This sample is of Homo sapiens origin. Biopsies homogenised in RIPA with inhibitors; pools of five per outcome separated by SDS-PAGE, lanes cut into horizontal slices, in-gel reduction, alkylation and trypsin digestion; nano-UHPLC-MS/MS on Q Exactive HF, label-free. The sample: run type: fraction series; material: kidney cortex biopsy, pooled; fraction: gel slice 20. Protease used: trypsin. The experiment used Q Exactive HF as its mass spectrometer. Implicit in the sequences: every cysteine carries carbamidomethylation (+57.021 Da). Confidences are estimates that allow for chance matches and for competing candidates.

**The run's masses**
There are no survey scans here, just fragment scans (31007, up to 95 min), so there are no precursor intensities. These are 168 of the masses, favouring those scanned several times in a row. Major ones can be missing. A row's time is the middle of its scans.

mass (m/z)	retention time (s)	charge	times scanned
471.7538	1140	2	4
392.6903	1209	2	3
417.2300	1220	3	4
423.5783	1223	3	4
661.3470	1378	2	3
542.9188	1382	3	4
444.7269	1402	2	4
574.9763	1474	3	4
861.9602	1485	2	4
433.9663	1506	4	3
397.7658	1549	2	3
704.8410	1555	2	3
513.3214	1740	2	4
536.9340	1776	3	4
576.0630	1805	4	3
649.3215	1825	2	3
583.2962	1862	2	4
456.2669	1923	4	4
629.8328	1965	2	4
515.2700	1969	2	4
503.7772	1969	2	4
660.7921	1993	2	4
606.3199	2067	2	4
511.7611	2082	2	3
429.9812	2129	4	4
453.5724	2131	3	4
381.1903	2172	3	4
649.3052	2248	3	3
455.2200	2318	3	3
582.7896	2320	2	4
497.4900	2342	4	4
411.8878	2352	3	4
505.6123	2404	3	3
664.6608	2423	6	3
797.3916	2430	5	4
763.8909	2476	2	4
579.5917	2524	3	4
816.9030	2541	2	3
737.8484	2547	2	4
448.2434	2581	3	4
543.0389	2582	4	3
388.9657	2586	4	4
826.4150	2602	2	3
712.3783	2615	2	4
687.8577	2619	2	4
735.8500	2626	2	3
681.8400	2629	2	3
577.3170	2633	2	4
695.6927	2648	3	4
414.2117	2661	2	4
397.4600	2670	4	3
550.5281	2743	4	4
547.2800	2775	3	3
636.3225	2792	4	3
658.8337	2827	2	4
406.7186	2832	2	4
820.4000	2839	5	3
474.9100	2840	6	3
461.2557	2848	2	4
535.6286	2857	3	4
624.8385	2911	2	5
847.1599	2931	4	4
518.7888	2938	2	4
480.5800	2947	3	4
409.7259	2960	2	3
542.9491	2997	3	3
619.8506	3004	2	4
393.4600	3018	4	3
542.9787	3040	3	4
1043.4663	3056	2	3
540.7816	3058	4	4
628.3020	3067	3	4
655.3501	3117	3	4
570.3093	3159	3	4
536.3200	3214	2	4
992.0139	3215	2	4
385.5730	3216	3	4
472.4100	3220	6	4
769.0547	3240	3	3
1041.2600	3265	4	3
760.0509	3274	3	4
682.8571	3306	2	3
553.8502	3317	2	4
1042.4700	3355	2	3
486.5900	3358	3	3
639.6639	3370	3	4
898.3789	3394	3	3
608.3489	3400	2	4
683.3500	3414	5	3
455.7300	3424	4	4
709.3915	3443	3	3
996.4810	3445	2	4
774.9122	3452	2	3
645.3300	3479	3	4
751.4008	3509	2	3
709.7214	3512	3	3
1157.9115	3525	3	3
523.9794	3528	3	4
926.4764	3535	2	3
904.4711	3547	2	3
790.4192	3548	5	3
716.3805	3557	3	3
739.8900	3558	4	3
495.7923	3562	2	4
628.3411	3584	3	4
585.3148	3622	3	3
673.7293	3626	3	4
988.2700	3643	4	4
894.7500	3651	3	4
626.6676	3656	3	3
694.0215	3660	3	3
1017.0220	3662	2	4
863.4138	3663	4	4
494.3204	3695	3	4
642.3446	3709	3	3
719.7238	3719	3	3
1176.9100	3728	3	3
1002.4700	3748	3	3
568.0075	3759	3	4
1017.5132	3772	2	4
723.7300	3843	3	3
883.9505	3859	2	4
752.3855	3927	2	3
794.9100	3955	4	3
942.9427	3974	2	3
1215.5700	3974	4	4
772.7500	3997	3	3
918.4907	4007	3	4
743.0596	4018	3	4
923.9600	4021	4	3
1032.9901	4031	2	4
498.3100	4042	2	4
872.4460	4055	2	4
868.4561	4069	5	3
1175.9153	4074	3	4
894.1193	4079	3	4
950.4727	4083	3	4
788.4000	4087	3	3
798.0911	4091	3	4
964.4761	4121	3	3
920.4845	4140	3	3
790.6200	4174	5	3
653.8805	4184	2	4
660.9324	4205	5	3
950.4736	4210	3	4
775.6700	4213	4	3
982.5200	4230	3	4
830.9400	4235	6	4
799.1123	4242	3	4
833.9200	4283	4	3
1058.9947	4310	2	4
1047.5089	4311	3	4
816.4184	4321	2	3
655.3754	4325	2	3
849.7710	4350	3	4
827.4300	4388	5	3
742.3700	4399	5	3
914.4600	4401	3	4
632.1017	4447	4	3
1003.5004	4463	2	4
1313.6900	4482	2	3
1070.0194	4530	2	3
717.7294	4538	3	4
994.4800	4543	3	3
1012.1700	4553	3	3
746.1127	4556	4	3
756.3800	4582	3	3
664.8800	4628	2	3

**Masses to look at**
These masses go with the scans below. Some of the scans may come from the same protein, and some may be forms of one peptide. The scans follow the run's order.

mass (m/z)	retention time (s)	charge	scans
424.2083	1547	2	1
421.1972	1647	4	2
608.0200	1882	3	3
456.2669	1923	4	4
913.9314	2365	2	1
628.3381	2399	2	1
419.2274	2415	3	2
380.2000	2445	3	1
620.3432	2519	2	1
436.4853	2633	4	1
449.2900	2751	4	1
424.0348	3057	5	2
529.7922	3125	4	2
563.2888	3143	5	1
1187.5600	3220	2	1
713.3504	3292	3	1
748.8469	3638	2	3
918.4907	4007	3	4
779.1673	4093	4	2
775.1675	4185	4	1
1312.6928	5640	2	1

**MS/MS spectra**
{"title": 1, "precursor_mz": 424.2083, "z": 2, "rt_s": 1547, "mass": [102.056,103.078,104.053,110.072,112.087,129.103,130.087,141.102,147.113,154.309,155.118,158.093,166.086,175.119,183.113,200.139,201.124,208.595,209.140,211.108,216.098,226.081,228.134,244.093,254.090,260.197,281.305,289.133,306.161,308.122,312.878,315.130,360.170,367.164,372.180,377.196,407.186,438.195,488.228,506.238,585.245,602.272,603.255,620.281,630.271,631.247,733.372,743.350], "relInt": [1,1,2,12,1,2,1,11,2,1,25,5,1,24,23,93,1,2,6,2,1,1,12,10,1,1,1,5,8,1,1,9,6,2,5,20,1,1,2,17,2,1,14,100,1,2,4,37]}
Candidate: NINEAMR (prob. 99%)
Fragment ions: 102.056: E immonium, 104.053: M immonium, 112.087: R-NH3 immonium, 158.093: y1-NH3, 175.119: y1, 200.139: a2, 211.108: b2-NH3, 216.098: NE-CO internal, 226.081: NE-H2O internal, 228.134: b2, 244.093: NE internal, 289.133: y2-NH3, 306.161: y2, 315.130: NEA internal, 360.170: y3-NH3, 377.196: y3, 488.228: y4-H2O, 506.238: y4, 602.272: y5-H2O, 603.255: y5-NH3, 620.281: y5, 733.372: y6

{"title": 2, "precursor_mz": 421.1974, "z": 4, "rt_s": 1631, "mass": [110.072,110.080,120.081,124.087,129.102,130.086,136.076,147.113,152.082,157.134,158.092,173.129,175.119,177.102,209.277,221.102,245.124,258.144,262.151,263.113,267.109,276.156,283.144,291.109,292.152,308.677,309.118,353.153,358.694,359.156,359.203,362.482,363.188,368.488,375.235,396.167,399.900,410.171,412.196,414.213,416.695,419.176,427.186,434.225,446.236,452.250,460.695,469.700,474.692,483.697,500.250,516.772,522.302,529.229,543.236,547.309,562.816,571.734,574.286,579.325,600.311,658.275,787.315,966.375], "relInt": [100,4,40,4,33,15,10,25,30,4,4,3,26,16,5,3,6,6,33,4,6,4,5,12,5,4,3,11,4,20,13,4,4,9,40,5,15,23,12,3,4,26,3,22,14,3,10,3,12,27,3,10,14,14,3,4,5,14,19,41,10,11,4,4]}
Candidate: (+42.01)-HEERQDEHGFISR (prob. 80%)
Fragment ions: 110.072: H immonium, 120.081: F immonium, 152.082: a1, 158.092: y1-NH3, 175.119: y1, 245.124: y2-NH3, 262.151: y2, 267.109: EH internal, 291.109: b2-H2O, 309.118: b2, 353.153: b5-NH3^2+, 358.694: y6^2+, 368.488: b8^3+, 375.235: y3, 414.213: y7-H2O^2+, 416.695: precursor-H2O^4+, 419.176: b6^2+, 474.692: b7-H2O^2+, 483.697: b7^2+, 522.302: y4, 571.734: b9-H2O^2+, 579.325: y5

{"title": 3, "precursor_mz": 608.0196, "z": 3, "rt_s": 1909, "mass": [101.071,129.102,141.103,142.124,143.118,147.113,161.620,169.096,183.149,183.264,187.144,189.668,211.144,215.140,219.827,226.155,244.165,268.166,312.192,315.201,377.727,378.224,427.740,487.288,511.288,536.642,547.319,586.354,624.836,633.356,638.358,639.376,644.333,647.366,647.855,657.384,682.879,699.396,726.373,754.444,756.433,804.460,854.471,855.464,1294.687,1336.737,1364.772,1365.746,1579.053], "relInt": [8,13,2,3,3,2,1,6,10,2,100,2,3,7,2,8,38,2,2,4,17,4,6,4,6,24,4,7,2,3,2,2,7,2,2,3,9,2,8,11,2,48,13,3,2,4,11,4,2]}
Candidate: TIPITREEKPAVTAAPK (prob. 99%)
Fragment ions: 129.102: y1-H2O, 141.103: PA-CO internal, 147.113: y1, 169.096: PA internal, 183.149: IP-CO internal, 187.144: a2, 211.144: IP internal, 215.140: b2, 226.155: y2-H2O, 244.165: y2, 268.166: PAV internal, 312.192: b3, 315.201: y3, 377.727: y8^2+, 487.288: y5, 511.288: PAVTAA internal, 536.642: y15^3+, 586.354: y6, 639.376: y7-H2O, 657.384: y7, 699.396: y13^2+, 726.373: PITREE internal, 754.444: y8, 804.460: y15^2+

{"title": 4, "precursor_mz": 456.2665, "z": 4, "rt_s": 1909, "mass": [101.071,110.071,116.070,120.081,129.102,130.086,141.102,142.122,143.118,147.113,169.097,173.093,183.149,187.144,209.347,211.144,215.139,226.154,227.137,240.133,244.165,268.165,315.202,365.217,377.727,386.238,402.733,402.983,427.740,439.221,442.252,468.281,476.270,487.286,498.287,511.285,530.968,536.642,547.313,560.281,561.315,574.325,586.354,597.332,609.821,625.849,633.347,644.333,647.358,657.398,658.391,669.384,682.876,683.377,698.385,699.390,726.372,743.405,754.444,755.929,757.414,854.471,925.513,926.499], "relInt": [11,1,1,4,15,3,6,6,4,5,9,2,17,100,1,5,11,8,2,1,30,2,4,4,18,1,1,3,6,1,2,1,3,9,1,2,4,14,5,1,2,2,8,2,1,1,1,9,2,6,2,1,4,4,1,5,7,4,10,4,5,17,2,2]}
The same neutral mass as scan 3, at another charge and at about the same time. The peaks in common include scan 3's y3, y5, y6, y7, y8, y8^2+, y13^2+ and y15^3+.
Candidate: TIPITREEKPAVTAAPK (prob. 99%)
Fragment ions: 129.102: y1-H2O, 130.086: y1-NH3, 141.102: PA-CO internal, 147.113: y1, 169.097: PA internal, 173.093: TA internal, 183.149: IP-CO internal, 187.144: a2, 211.144: IP internal, 215.139: b2, 226.154: y2-H2O, 227.137: y2-NH3, 240.133: AAP internal, 244.165: y2, 268.165: PAV internal, 315.202: y3, 377.727: y8^2+, 386.238: y4, 402.733: y15^4+, 487.286: y5, 511.285: PAVTAA internal, 536.642: y15^3+, 574.325: b10-H2O^2+, 586.354: y6, 597.332: PITRE internal, 657.398: y7, 699.390: y13^2+, 726.372: PITREE internal, 754.444: y8, 755.929: y14^2+

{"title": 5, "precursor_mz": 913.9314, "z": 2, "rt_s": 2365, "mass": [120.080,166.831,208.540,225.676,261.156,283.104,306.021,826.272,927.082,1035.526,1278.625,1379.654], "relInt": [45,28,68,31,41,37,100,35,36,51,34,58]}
Candidate: ENGFTGWTETSVKENK (prob. 90%)
Fragment ions: 120.080: F immonium, 261.156: y2, 283.104: b3-H2O, 1035.526: y9, 1278.625: y11, 1379.654: y12

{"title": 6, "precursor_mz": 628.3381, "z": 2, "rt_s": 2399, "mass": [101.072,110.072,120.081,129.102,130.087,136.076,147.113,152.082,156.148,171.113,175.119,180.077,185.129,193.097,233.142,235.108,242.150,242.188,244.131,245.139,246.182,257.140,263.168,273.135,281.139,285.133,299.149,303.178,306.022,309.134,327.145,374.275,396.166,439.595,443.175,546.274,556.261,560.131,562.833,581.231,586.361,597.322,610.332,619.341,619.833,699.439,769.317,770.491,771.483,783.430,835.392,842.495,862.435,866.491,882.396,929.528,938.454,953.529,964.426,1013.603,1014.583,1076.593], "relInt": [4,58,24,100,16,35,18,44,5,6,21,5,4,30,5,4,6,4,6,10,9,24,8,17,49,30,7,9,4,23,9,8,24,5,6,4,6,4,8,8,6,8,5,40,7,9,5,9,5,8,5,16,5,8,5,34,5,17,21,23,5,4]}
Candidate: (+42.01)-HFSPEELKVK (prob. 85%)
Fragment ions: 110.072: H immonium, 120.081: F immonium, 129.102: y1-H2O, 130.087: y1-NH3, 147.113: y1, 152.082: a1, 180.077: b1, 246.182: y2, 299.149: a2, 309.134: b2-H2O, 327.145: b2, 374.275: y3, 396.166: b3-H2O, 443.175: SPEE internal, 546.274: b9-H2O^2+, 597.322: PEELK internal, 619.341: precursor-H2O^2+, 619.833: precursor-NH3^2+, 769.317: b6, 842.495: y7, 882.396: b7, 929.528: y8, 1076.593: y9

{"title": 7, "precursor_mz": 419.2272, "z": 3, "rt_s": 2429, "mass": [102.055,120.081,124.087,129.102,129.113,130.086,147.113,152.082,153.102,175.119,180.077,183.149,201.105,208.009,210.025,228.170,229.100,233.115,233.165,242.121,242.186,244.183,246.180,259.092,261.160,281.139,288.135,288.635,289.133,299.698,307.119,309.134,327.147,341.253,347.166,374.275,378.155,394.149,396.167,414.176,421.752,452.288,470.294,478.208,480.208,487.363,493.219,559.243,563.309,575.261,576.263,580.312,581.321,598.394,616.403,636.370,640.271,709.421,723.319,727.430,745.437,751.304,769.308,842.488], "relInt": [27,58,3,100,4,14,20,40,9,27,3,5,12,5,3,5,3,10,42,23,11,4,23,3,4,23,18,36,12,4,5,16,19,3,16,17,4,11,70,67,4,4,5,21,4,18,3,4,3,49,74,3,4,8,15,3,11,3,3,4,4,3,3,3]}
Same neutral mass as scan 6, in a different charge state. Shared peaks include scan 6's b1, b2, b6, y1, y2, y3 and y7.
Candidate: (+42.01)-HFSPEELKVK (prob. 90%)
Fragment ions: 102.055: E immonium, 120.081: F immonium, 129.102: y1-H2O, 130.086: y1-NH3, 147.113: y1, 152.082: a1, 180.077: b1, 228.170: y2-H2O, 242.186: LK internal, 244.183: y4^2+, 246.180: y2, 259.092: EE internal, 299.698: y5-H2O^2+, 309.134: b2-H2O, 327.147: b2, 341.253: LKV internal, 374.275: y3, 396.167: b3-H2O, 414.176: b3, 421.752: y7^2+, 470.294: ELKV internal, 487.363: y4, 493.219: b4-H2O, 598.394: y5-H2O, 616.403: y5, 640.271: b5, 727.430: y6-H2O, 745.437: y6, 751.304: b6-H2O, 769.308: b6, 842.488: y7

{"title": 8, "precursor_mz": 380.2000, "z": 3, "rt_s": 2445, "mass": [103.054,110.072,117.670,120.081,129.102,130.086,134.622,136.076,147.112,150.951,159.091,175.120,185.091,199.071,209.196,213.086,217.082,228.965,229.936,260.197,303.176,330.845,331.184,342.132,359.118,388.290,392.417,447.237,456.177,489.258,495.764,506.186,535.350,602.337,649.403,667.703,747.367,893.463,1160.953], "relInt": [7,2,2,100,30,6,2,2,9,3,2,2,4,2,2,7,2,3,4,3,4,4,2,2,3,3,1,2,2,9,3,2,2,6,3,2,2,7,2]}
Candidate: unknown

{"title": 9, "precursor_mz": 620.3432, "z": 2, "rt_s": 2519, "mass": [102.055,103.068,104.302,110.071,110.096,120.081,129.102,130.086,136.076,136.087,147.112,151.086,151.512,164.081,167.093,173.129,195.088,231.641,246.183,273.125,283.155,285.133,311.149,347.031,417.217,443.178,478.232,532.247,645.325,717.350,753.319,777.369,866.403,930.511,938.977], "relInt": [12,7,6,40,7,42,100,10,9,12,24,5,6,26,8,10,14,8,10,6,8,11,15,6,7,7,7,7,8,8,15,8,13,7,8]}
Compared with scan 7, this peptide measures about 15.99 Da lighter. The peaks in common include scan 7's y1 and y2. Moved by the same mass: that scan's b6 to 753.319.
Candidate: (+26.02)-HFSPEELKVK (prob. 85%)
Fragment ions: 102.055: E immonium, 110.071: H immonium, 120.081: F immonium, 129.102: y1-H2O, 130.086: y1-NH3, 136.087: a1, 147.112: y1, 164.081: b1, 246.183: y2, 283.155: a2, 311.149: b2, 443.178: SPEE internal, 753.319: b6, 866.403: b7

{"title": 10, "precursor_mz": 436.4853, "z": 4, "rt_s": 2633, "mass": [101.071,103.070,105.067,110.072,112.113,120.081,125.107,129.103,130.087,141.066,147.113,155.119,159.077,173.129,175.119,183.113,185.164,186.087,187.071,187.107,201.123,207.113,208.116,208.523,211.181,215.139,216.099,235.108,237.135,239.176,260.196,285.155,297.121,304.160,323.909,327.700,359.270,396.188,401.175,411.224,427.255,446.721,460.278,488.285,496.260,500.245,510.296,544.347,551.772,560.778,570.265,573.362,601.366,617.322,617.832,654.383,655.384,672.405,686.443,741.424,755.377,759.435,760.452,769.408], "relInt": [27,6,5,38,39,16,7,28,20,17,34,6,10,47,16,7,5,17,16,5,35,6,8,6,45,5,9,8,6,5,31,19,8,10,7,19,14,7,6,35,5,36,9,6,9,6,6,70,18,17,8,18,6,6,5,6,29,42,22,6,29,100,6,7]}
Candidate: (+26.02)-VLGDVIEVHGKHEER (prob. 85%)
Fragment ions: 110.072: H immonium, 175.119: y1, 211.181: a2, 239.176: b2, 304.160: y2, 411.224: b4, 446.721: y7^2+, 496.260: y8^2+, 510.296: b5, 551.772: y9-H2O^2+, 560.778: y9^2+, 570.265: y4, 617.322: y10^2+, 755.377: y6

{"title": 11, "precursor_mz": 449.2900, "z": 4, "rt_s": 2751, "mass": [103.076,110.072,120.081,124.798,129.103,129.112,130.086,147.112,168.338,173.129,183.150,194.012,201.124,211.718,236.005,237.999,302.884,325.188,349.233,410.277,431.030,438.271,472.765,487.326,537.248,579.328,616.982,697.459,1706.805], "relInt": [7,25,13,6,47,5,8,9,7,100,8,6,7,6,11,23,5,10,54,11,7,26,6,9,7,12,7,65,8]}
Candidate: not identified

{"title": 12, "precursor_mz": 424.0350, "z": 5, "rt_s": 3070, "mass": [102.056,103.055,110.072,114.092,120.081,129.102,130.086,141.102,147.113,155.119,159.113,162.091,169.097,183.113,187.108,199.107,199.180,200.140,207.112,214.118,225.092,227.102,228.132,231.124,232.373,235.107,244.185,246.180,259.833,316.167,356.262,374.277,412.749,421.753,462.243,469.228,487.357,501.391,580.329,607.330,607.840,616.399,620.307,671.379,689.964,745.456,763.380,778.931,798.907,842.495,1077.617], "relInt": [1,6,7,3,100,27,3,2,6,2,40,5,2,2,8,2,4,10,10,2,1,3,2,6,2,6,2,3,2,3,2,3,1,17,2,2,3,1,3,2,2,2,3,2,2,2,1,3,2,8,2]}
Relative to scan 6, this peptide measures about 860.48 Da heavier. The peaks in common include that scan's y1, y2, y3 and y7.
Candidate: FSVNLDVKHFSPEELKVK (prob. 99%)
Fragment ions: 102.056: E immonium, 110.072: H immonium, 120.081: F immonium, 129.102: y1-H2O, 130.086: y1-NH3, 147.113: y1, 159.113: SV-CO internal, 169.097: SV-H2O internal, 187.108: SV internal, 199.107: PE-CO internal, 200.140: NL-CO internal, 207.112: a2, 214.118: VN internal, 227.102: PE internal, 228.132: NL internal, 235.107: b2, 244.185: y4^2+, 246.180: y2, 316.167: b3-H2O, 374.277: y3, 412.749: y7-H2O^2+, 421.753: y7^2+, 469.228: PEEL internal, 487.357: y4, 607.330: y10^2+, 616.399: y5, 671.379: y11^2+, 842.495: y7

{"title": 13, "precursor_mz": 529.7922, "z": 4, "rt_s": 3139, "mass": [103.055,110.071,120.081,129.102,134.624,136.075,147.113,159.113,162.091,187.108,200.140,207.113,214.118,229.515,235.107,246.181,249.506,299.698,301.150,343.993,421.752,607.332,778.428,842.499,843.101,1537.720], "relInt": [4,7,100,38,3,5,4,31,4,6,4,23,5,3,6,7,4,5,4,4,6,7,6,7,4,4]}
The same neutral mass as scan 12, in a different charge state. The peaks in common include that scan's b2, y1, y2, y7, y7^2+ and y10^2+.
Candidate: FSVNLDVKHFSPEELKVK (prob. 90%)
Fragment ions: 110.071: H immonium, 120.081: F immonium, 129.102: y1-H2O, 147.113: y1, 159.113: SV-CO internal, 187.108: SV internal, 207.113: a2, 214.118: VN internal, 235.107: b2, 246.181: y2, 299.698: y5-H2O^2+, 301.150: SVN internal, 421.752: y7^2+, 607.332: y10^2+, 778.428: y13^2+, 842.499: y7

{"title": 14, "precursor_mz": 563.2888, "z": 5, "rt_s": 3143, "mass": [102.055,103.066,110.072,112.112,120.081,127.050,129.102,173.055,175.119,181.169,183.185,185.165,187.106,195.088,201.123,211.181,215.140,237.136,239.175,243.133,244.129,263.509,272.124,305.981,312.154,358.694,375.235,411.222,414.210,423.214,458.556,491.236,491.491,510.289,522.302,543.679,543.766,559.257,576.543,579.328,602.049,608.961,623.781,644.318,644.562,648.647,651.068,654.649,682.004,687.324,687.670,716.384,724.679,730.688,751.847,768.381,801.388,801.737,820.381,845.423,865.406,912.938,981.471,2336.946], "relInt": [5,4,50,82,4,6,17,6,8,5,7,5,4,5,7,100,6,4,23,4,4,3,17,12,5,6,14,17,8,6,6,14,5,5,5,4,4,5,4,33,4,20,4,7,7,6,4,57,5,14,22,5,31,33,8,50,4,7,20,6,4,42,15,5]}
Relative to scan 10, the neutral mass is about 1069.50 Da heavier. Shared peaks include scan 10's b2, b4, b5 and y1. Shifted by that mass, divided by the ion's charge: scan 10's y7^2+ to 981.471 (y16^2+ here).
Candidate: (+26.02)-VLGDVIEVHGKHEERQDEHGFISR (prob. 75%)
Fragment ions: 102.055: E immonium, 110.072: H immonium, 120.081: F immonium, 173.055: GD internal, 175.119: y1, 195.088: HG internal, 201.123: IS internal, 211.181: a2, 215.140: IE-CO internal, 237.136: VH internal, 239.175: b2, 243.133: IE internal, 272.124: GDV internal, 358.694: y6^2+, 375.235: y3, 411.222: b4, 414.210: y7-H2O^2+, 423.214: y7^2+, 458.556: y11^3+, 510.289: b5, 522.302: y4, 579.328: y5, 608.961: y15^3+, 654.649: y16^3+, 687.324: y11^2+, 687.670: y17^3+, 716.384: y6, 730.688: y18^3+, 751.847: y12^2+, 768.381: y19^3+, 820.381: y13^2+, 845.423: y7, 912.938: y15^2+, 981.471: y16^2+

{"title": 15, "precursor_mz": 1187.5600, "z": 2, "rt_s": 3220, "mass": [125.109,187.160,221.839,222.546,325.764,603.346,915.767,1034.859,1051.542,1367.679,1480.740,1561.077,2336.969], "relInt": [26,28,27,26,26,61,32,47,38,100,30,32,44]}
Candidate: NSTEDIM(+15.99)SLSTQGDYINLQTK (prob. 60%)
Fragment ions: 603.346: y5, 1051.542: y9, 1367.679: y12, 1480.740: y13

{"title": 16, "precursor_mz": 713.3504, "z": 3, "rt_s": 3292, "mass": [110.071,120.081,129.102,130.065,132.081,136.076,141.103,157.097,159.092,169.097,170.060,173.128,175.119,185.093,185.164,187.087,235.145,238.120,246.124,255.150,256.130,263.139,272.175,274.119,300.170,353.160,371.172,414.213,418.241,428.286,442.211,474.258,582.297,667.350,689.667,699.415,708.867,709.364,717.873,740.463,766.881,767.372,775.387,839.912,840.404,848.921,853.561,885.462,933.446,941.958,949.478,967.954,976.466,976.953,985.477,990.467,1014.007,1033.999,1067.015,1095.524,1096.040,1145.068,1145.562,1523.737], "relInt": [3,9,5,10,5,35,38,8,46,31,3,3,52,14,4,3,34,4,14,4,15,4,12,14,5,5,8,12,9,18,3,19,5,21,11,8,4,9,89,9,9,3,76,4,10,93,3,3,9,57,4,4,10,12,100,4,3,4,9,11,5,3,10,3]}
Candidate: APSWFDTGLSEMRLEKDR (prob. 99%)
Fragment ions: 120.081: F immonium, 141.103: a2, 157.097: PS-CO internal, 159.092: W immonium, 169.097: b2, 175.119: y1, 185.093: PS internal, 238.120: b3-H2O, 246.124: SW-CO internal, 256.130: b3, 274.119: SW internal, 353.160: PSW-H2O internal, 371.172: PSW internal, 414.213: a4, 418.241: y3, 442.211: b4, 474.258: y7^2+, 582.297: y9^2+, 667.350: y11^2+, 689.667: y17^3+, 708.867: y12-H2O^2+, 709.364: y12-NH3^2+, 717.873: y12^2+, 766.881: y13-NH3^2+, 775.387: y13^2+, 839.912: y14-H2O^2+, 840.404: y14-NH3^2+, 848.921: y14^2+, 933.446: y15-NH3^2+, 941.958: y15^2+, 976.466: y16-H2O^2+, 985.477: y16^2+, 1033.999: y17^2+

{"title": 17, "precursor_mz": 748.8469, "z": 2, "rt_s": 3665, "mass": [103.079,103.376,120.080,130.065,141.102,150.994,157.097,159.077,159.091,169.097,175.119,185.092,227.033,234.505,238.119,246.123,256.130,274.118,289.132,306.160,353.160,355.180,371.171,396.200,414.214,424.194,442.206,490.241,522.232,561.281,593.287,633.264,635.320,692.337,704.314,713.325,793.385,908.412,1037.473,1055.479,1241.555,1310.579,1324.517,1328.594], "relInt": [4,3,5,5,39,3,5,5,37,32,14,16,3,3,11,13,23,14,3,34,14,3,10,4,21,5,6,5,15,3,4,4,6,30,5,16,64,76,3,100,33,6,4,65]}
Compared with scan 16, this peptide measures about 641.35 Da lighter. Recurring here: that scan's b2, b3, b4 and y1. Shifted by that mass, divided by the ion's charge: scan 16's y17^2+ to 713.325 (y12^2+ here).
Candidate: APSWFDTGLSEMR (prob. 99%)
Fragment ions: 120.080: F immonium, 141.102: a2, 157.097: PS-CO internal, 159.077: TG internal, 159.091: W immonium, 169.097: b2, 175.119: y1, 185.092: PS internal, 238.119: b3-H2O, 246.123: SW-CO internal, 256.130: b3, 274.118: SW internal, 289.132: y2-NH3, 306.160: y2, 353.160: PSW-H2O internal, 371.171: PSW internal, 414.214: a4, 424.194: b4-H2O, 442.206: b4, 522.232: y4, 633.264: PSWFD internal, 635.320: y5, 692.337: y6, 713.325: y12^2+, 793.385: y7, 908.412: y8, 1037.473: y9-H2O, 1055.479: y9, 1241.555: y10, 1310.579: y11-H2O, 1328.594: y11

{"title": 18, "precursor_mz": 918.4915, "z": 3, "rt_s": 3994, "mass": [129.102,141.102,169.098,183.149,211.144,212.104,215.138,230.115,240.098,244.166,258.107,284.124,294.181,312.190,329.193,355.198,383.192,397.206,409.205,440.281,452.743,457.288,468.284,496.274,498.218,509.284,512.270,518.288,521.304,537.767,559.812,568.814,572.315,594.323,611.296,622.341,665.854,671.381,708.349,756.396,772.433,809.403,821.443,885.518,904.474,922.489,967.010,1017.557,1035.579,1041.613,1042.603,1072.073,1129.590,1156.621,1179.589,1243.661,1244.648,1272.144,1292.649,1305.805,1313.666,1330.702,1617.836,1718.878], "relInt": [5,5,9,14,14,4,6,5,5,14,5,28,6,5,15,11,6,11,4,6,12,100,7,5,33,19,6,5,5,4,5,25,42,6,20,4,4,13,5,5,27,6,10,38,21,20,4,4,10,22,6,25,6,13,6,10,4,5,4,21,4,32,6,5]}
Candidate: IPADVDPLTITSSLSSDGVLTVN(+0.98)GPRK (prob. 95%)
Fragment ions: 129.102: y1-H2O, 141.102: PA-CO internal, 169.098: PA internal, 183.149: a2, 211.144: b2, 215.138: LT internal, 284.124: PAD internal, 294.181: PLT-H2O internal, 312.190: PLT internal, 383.192: PADV internal, 397.206: b4, 457.288: y4, 468.284: a5, 496.274: b5, 498.218: PADVD internal, 521.304: y10^2+, 572.315: y5, 611.296: b6, 622.341: y12^2+, 665.854: y13^2+, 671.381: y6, 708.349: b7, 772.433: y7, 821.443: b8, 885.518: y8, 904.474: b9-H2O, 922.489: b9, 967.010: y19^2+, 1017.557: b10-H2O, 1035.579: b10, 1041.613: y10, 1072.073: y21^2+, 1129.590: y22^2+, 1156.621: y11, 1243.661: y12, 1272.144: y25^2+, 1292.649: b13-H2O, 1313.666: y13-NH3, 1330.702: y13, 1617.836: y16, 1718.878: y17

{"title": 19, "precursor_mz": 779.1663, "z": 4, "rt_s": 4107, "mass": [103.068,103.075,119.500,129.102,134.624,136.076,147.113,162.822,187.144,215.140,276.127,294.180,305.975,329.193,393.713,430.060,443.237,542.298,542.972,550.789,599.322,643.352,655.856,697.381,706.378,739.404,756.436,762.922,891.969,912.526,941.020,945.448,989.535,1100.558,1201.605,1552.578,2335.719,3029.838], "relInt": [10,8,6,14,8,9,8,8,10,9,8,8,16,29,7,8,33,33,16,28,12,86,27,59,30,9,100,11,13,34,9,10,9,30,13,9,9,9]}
Candidate: unidentified

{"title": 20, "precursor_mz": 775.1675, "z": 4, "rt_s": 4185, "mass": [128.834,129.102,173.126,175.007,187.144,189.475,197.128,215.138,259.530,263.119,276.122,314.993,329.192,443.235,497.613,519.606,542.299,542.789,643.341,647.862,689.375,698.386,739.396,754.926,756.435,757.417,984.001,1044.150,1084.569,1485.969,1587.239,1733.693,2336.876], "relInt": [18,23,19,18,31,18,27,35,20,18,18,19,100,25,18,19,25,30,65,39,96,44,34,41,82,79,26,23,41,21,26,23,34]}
Candidate: no confident match

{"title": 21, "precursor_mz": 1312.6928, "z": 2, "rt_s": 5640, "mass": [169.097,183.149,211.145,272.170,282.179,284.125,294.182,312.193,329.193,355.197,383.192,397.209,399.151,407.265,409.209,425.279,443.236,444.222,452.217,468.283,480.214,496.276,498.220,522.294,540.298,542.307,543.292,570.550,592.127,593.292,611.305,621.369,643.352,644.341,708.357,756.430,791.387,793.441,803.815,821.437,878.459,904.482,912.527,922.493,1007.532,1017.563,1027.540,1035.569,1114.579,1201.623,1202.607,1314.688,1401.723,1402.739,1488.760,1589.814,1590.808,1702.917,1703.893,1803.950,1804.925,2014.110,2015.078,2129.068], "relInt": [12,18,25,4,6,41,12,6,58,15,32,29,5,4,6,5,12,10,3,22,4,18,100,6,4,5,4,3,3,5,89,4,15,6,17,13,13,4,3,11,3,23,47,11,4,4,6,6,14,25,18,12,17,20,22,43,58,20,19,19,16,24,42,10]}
Compared with scan 18, this peptide measures about 129.08 Da lighter. The peaks in common include scan 18's b2, b4, b5, b6, b7, b8, b9 and b10. Moved by the same mass: scan 18's y5 to 443.236 (y4 here), y6 to 542.307 (y5 here), y7 to 643.352 (y6 here), y8 to 756.430 (y7 here), y10 to 912.527 (y9 here).
Candidate: IPADVDPLTITSSLSSDGVLTVNGPR (prob. 99%)
Fragment ions: 169.097: PA internal, 183.149: a2, 211.145: b2, 272.170: y2, 282.179: b3, 284.125: PAD internal, 294.182: PLT-H2O internal, 312.193: PLT internal, 329.193: y3, 383.192: PADV internal, 397.209: b4, 425.279: PLTI internal, 443.236: y4, 468.283: a5, 496.276: b5, 498.220: PADVD internal, 542.307: y5, 593.292: b6-H2O, 611.305: b6, 643.352: y6, 708.357: b7, 756.430: y7, 793.441: a8, 821.437: b8, 904.482: b9-H2O, 912.527: y9, 922.493: b9, 1007.532: y20^2+, 1017.563: b10-H2O, 1027.540: y10, 1035.569: b10, 1114.579: y11, 1201.623: y12, 1314.688: y13, 1401.723: y14, 1402.739: y14 M+1, 1488.760: y15, 1589.814: y16, 1590.808: y16 M+1, 1702.917: y17, 1803.950: y18, 2014.110: y20, 2129.068: y21

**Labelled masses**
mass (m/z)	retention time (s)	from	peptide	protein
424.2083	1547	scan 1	NINEAMR	RAB29
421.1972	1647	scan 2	(+42.01)-HEERQDEHGFISR (uncertain)	CRYAB, if the peptide is right
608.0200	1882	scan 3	TIPITREEKPAVTAAPK	CRYAB
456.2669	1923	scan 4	TIPITREEKPAVTAAPK	CRYAB
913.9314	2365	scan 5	ENGFTGWTETSVKENK	RAB29
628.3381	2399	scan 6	(+42.01)-HFSPEELKVK	CRYAB
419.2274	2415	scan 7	(+42.01)-HFSPEELKVK	CRYAB
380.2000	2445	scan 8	unknown	-
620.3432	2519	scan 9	(+26.02)-HFSPEELKVK	CRYAB
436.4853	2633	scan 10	(+26.02)-VLGDVIEVHGKHEER	CRYAB
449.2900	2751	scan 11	unknown	-
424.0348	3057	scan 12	FSVNLDVKHFSPEELKVK	CRYAB
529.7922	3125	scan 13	FSVNLDVKHFSPEELKVK	CRYAB
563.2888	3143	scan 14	(+26.02)-VLGDVIEVHGKHEERQDEHGFISR (uncertain)	CRYAB, if the peptide is right
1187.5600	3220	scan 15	NSTEDIM(+15.99)SLSTQGDYINLQTK (uncertain)	RAB29, if the peptide is right
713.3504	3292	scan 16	APSWFDTGLSEMRLEKDR	CRYAB
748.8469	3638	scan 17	APSWFDTGLSEMR	CRYAB
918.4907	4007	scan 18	IPADVDPLTITSSLSSDGVLTVN(+0.98)GPRK	CRYAB
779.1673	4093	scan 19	unknown	-
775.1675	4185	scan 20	unknown	-
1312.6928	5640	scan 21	IPADVDPLTITSSLSSDGVLTVNGPR	CRYAB

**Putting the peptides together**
- Scans 1 and 5: 2 peptides of Ras-related protein Rab-7L1 (RAB29, O14966). These scans cover residues 145-167 of its 203 residues. Scan 15 may belong here too.
- Scans 3, 4, 6, 7, 9, 10, 12, 13, 16, 17, 18 and 21: 8 peptides of Alpha-crystallin B chain (CRYAB, P02511). These scans cover residues 57-107, 124-150 and 158-174 of its 175 residues. Scans 2 and 14 may belong here too.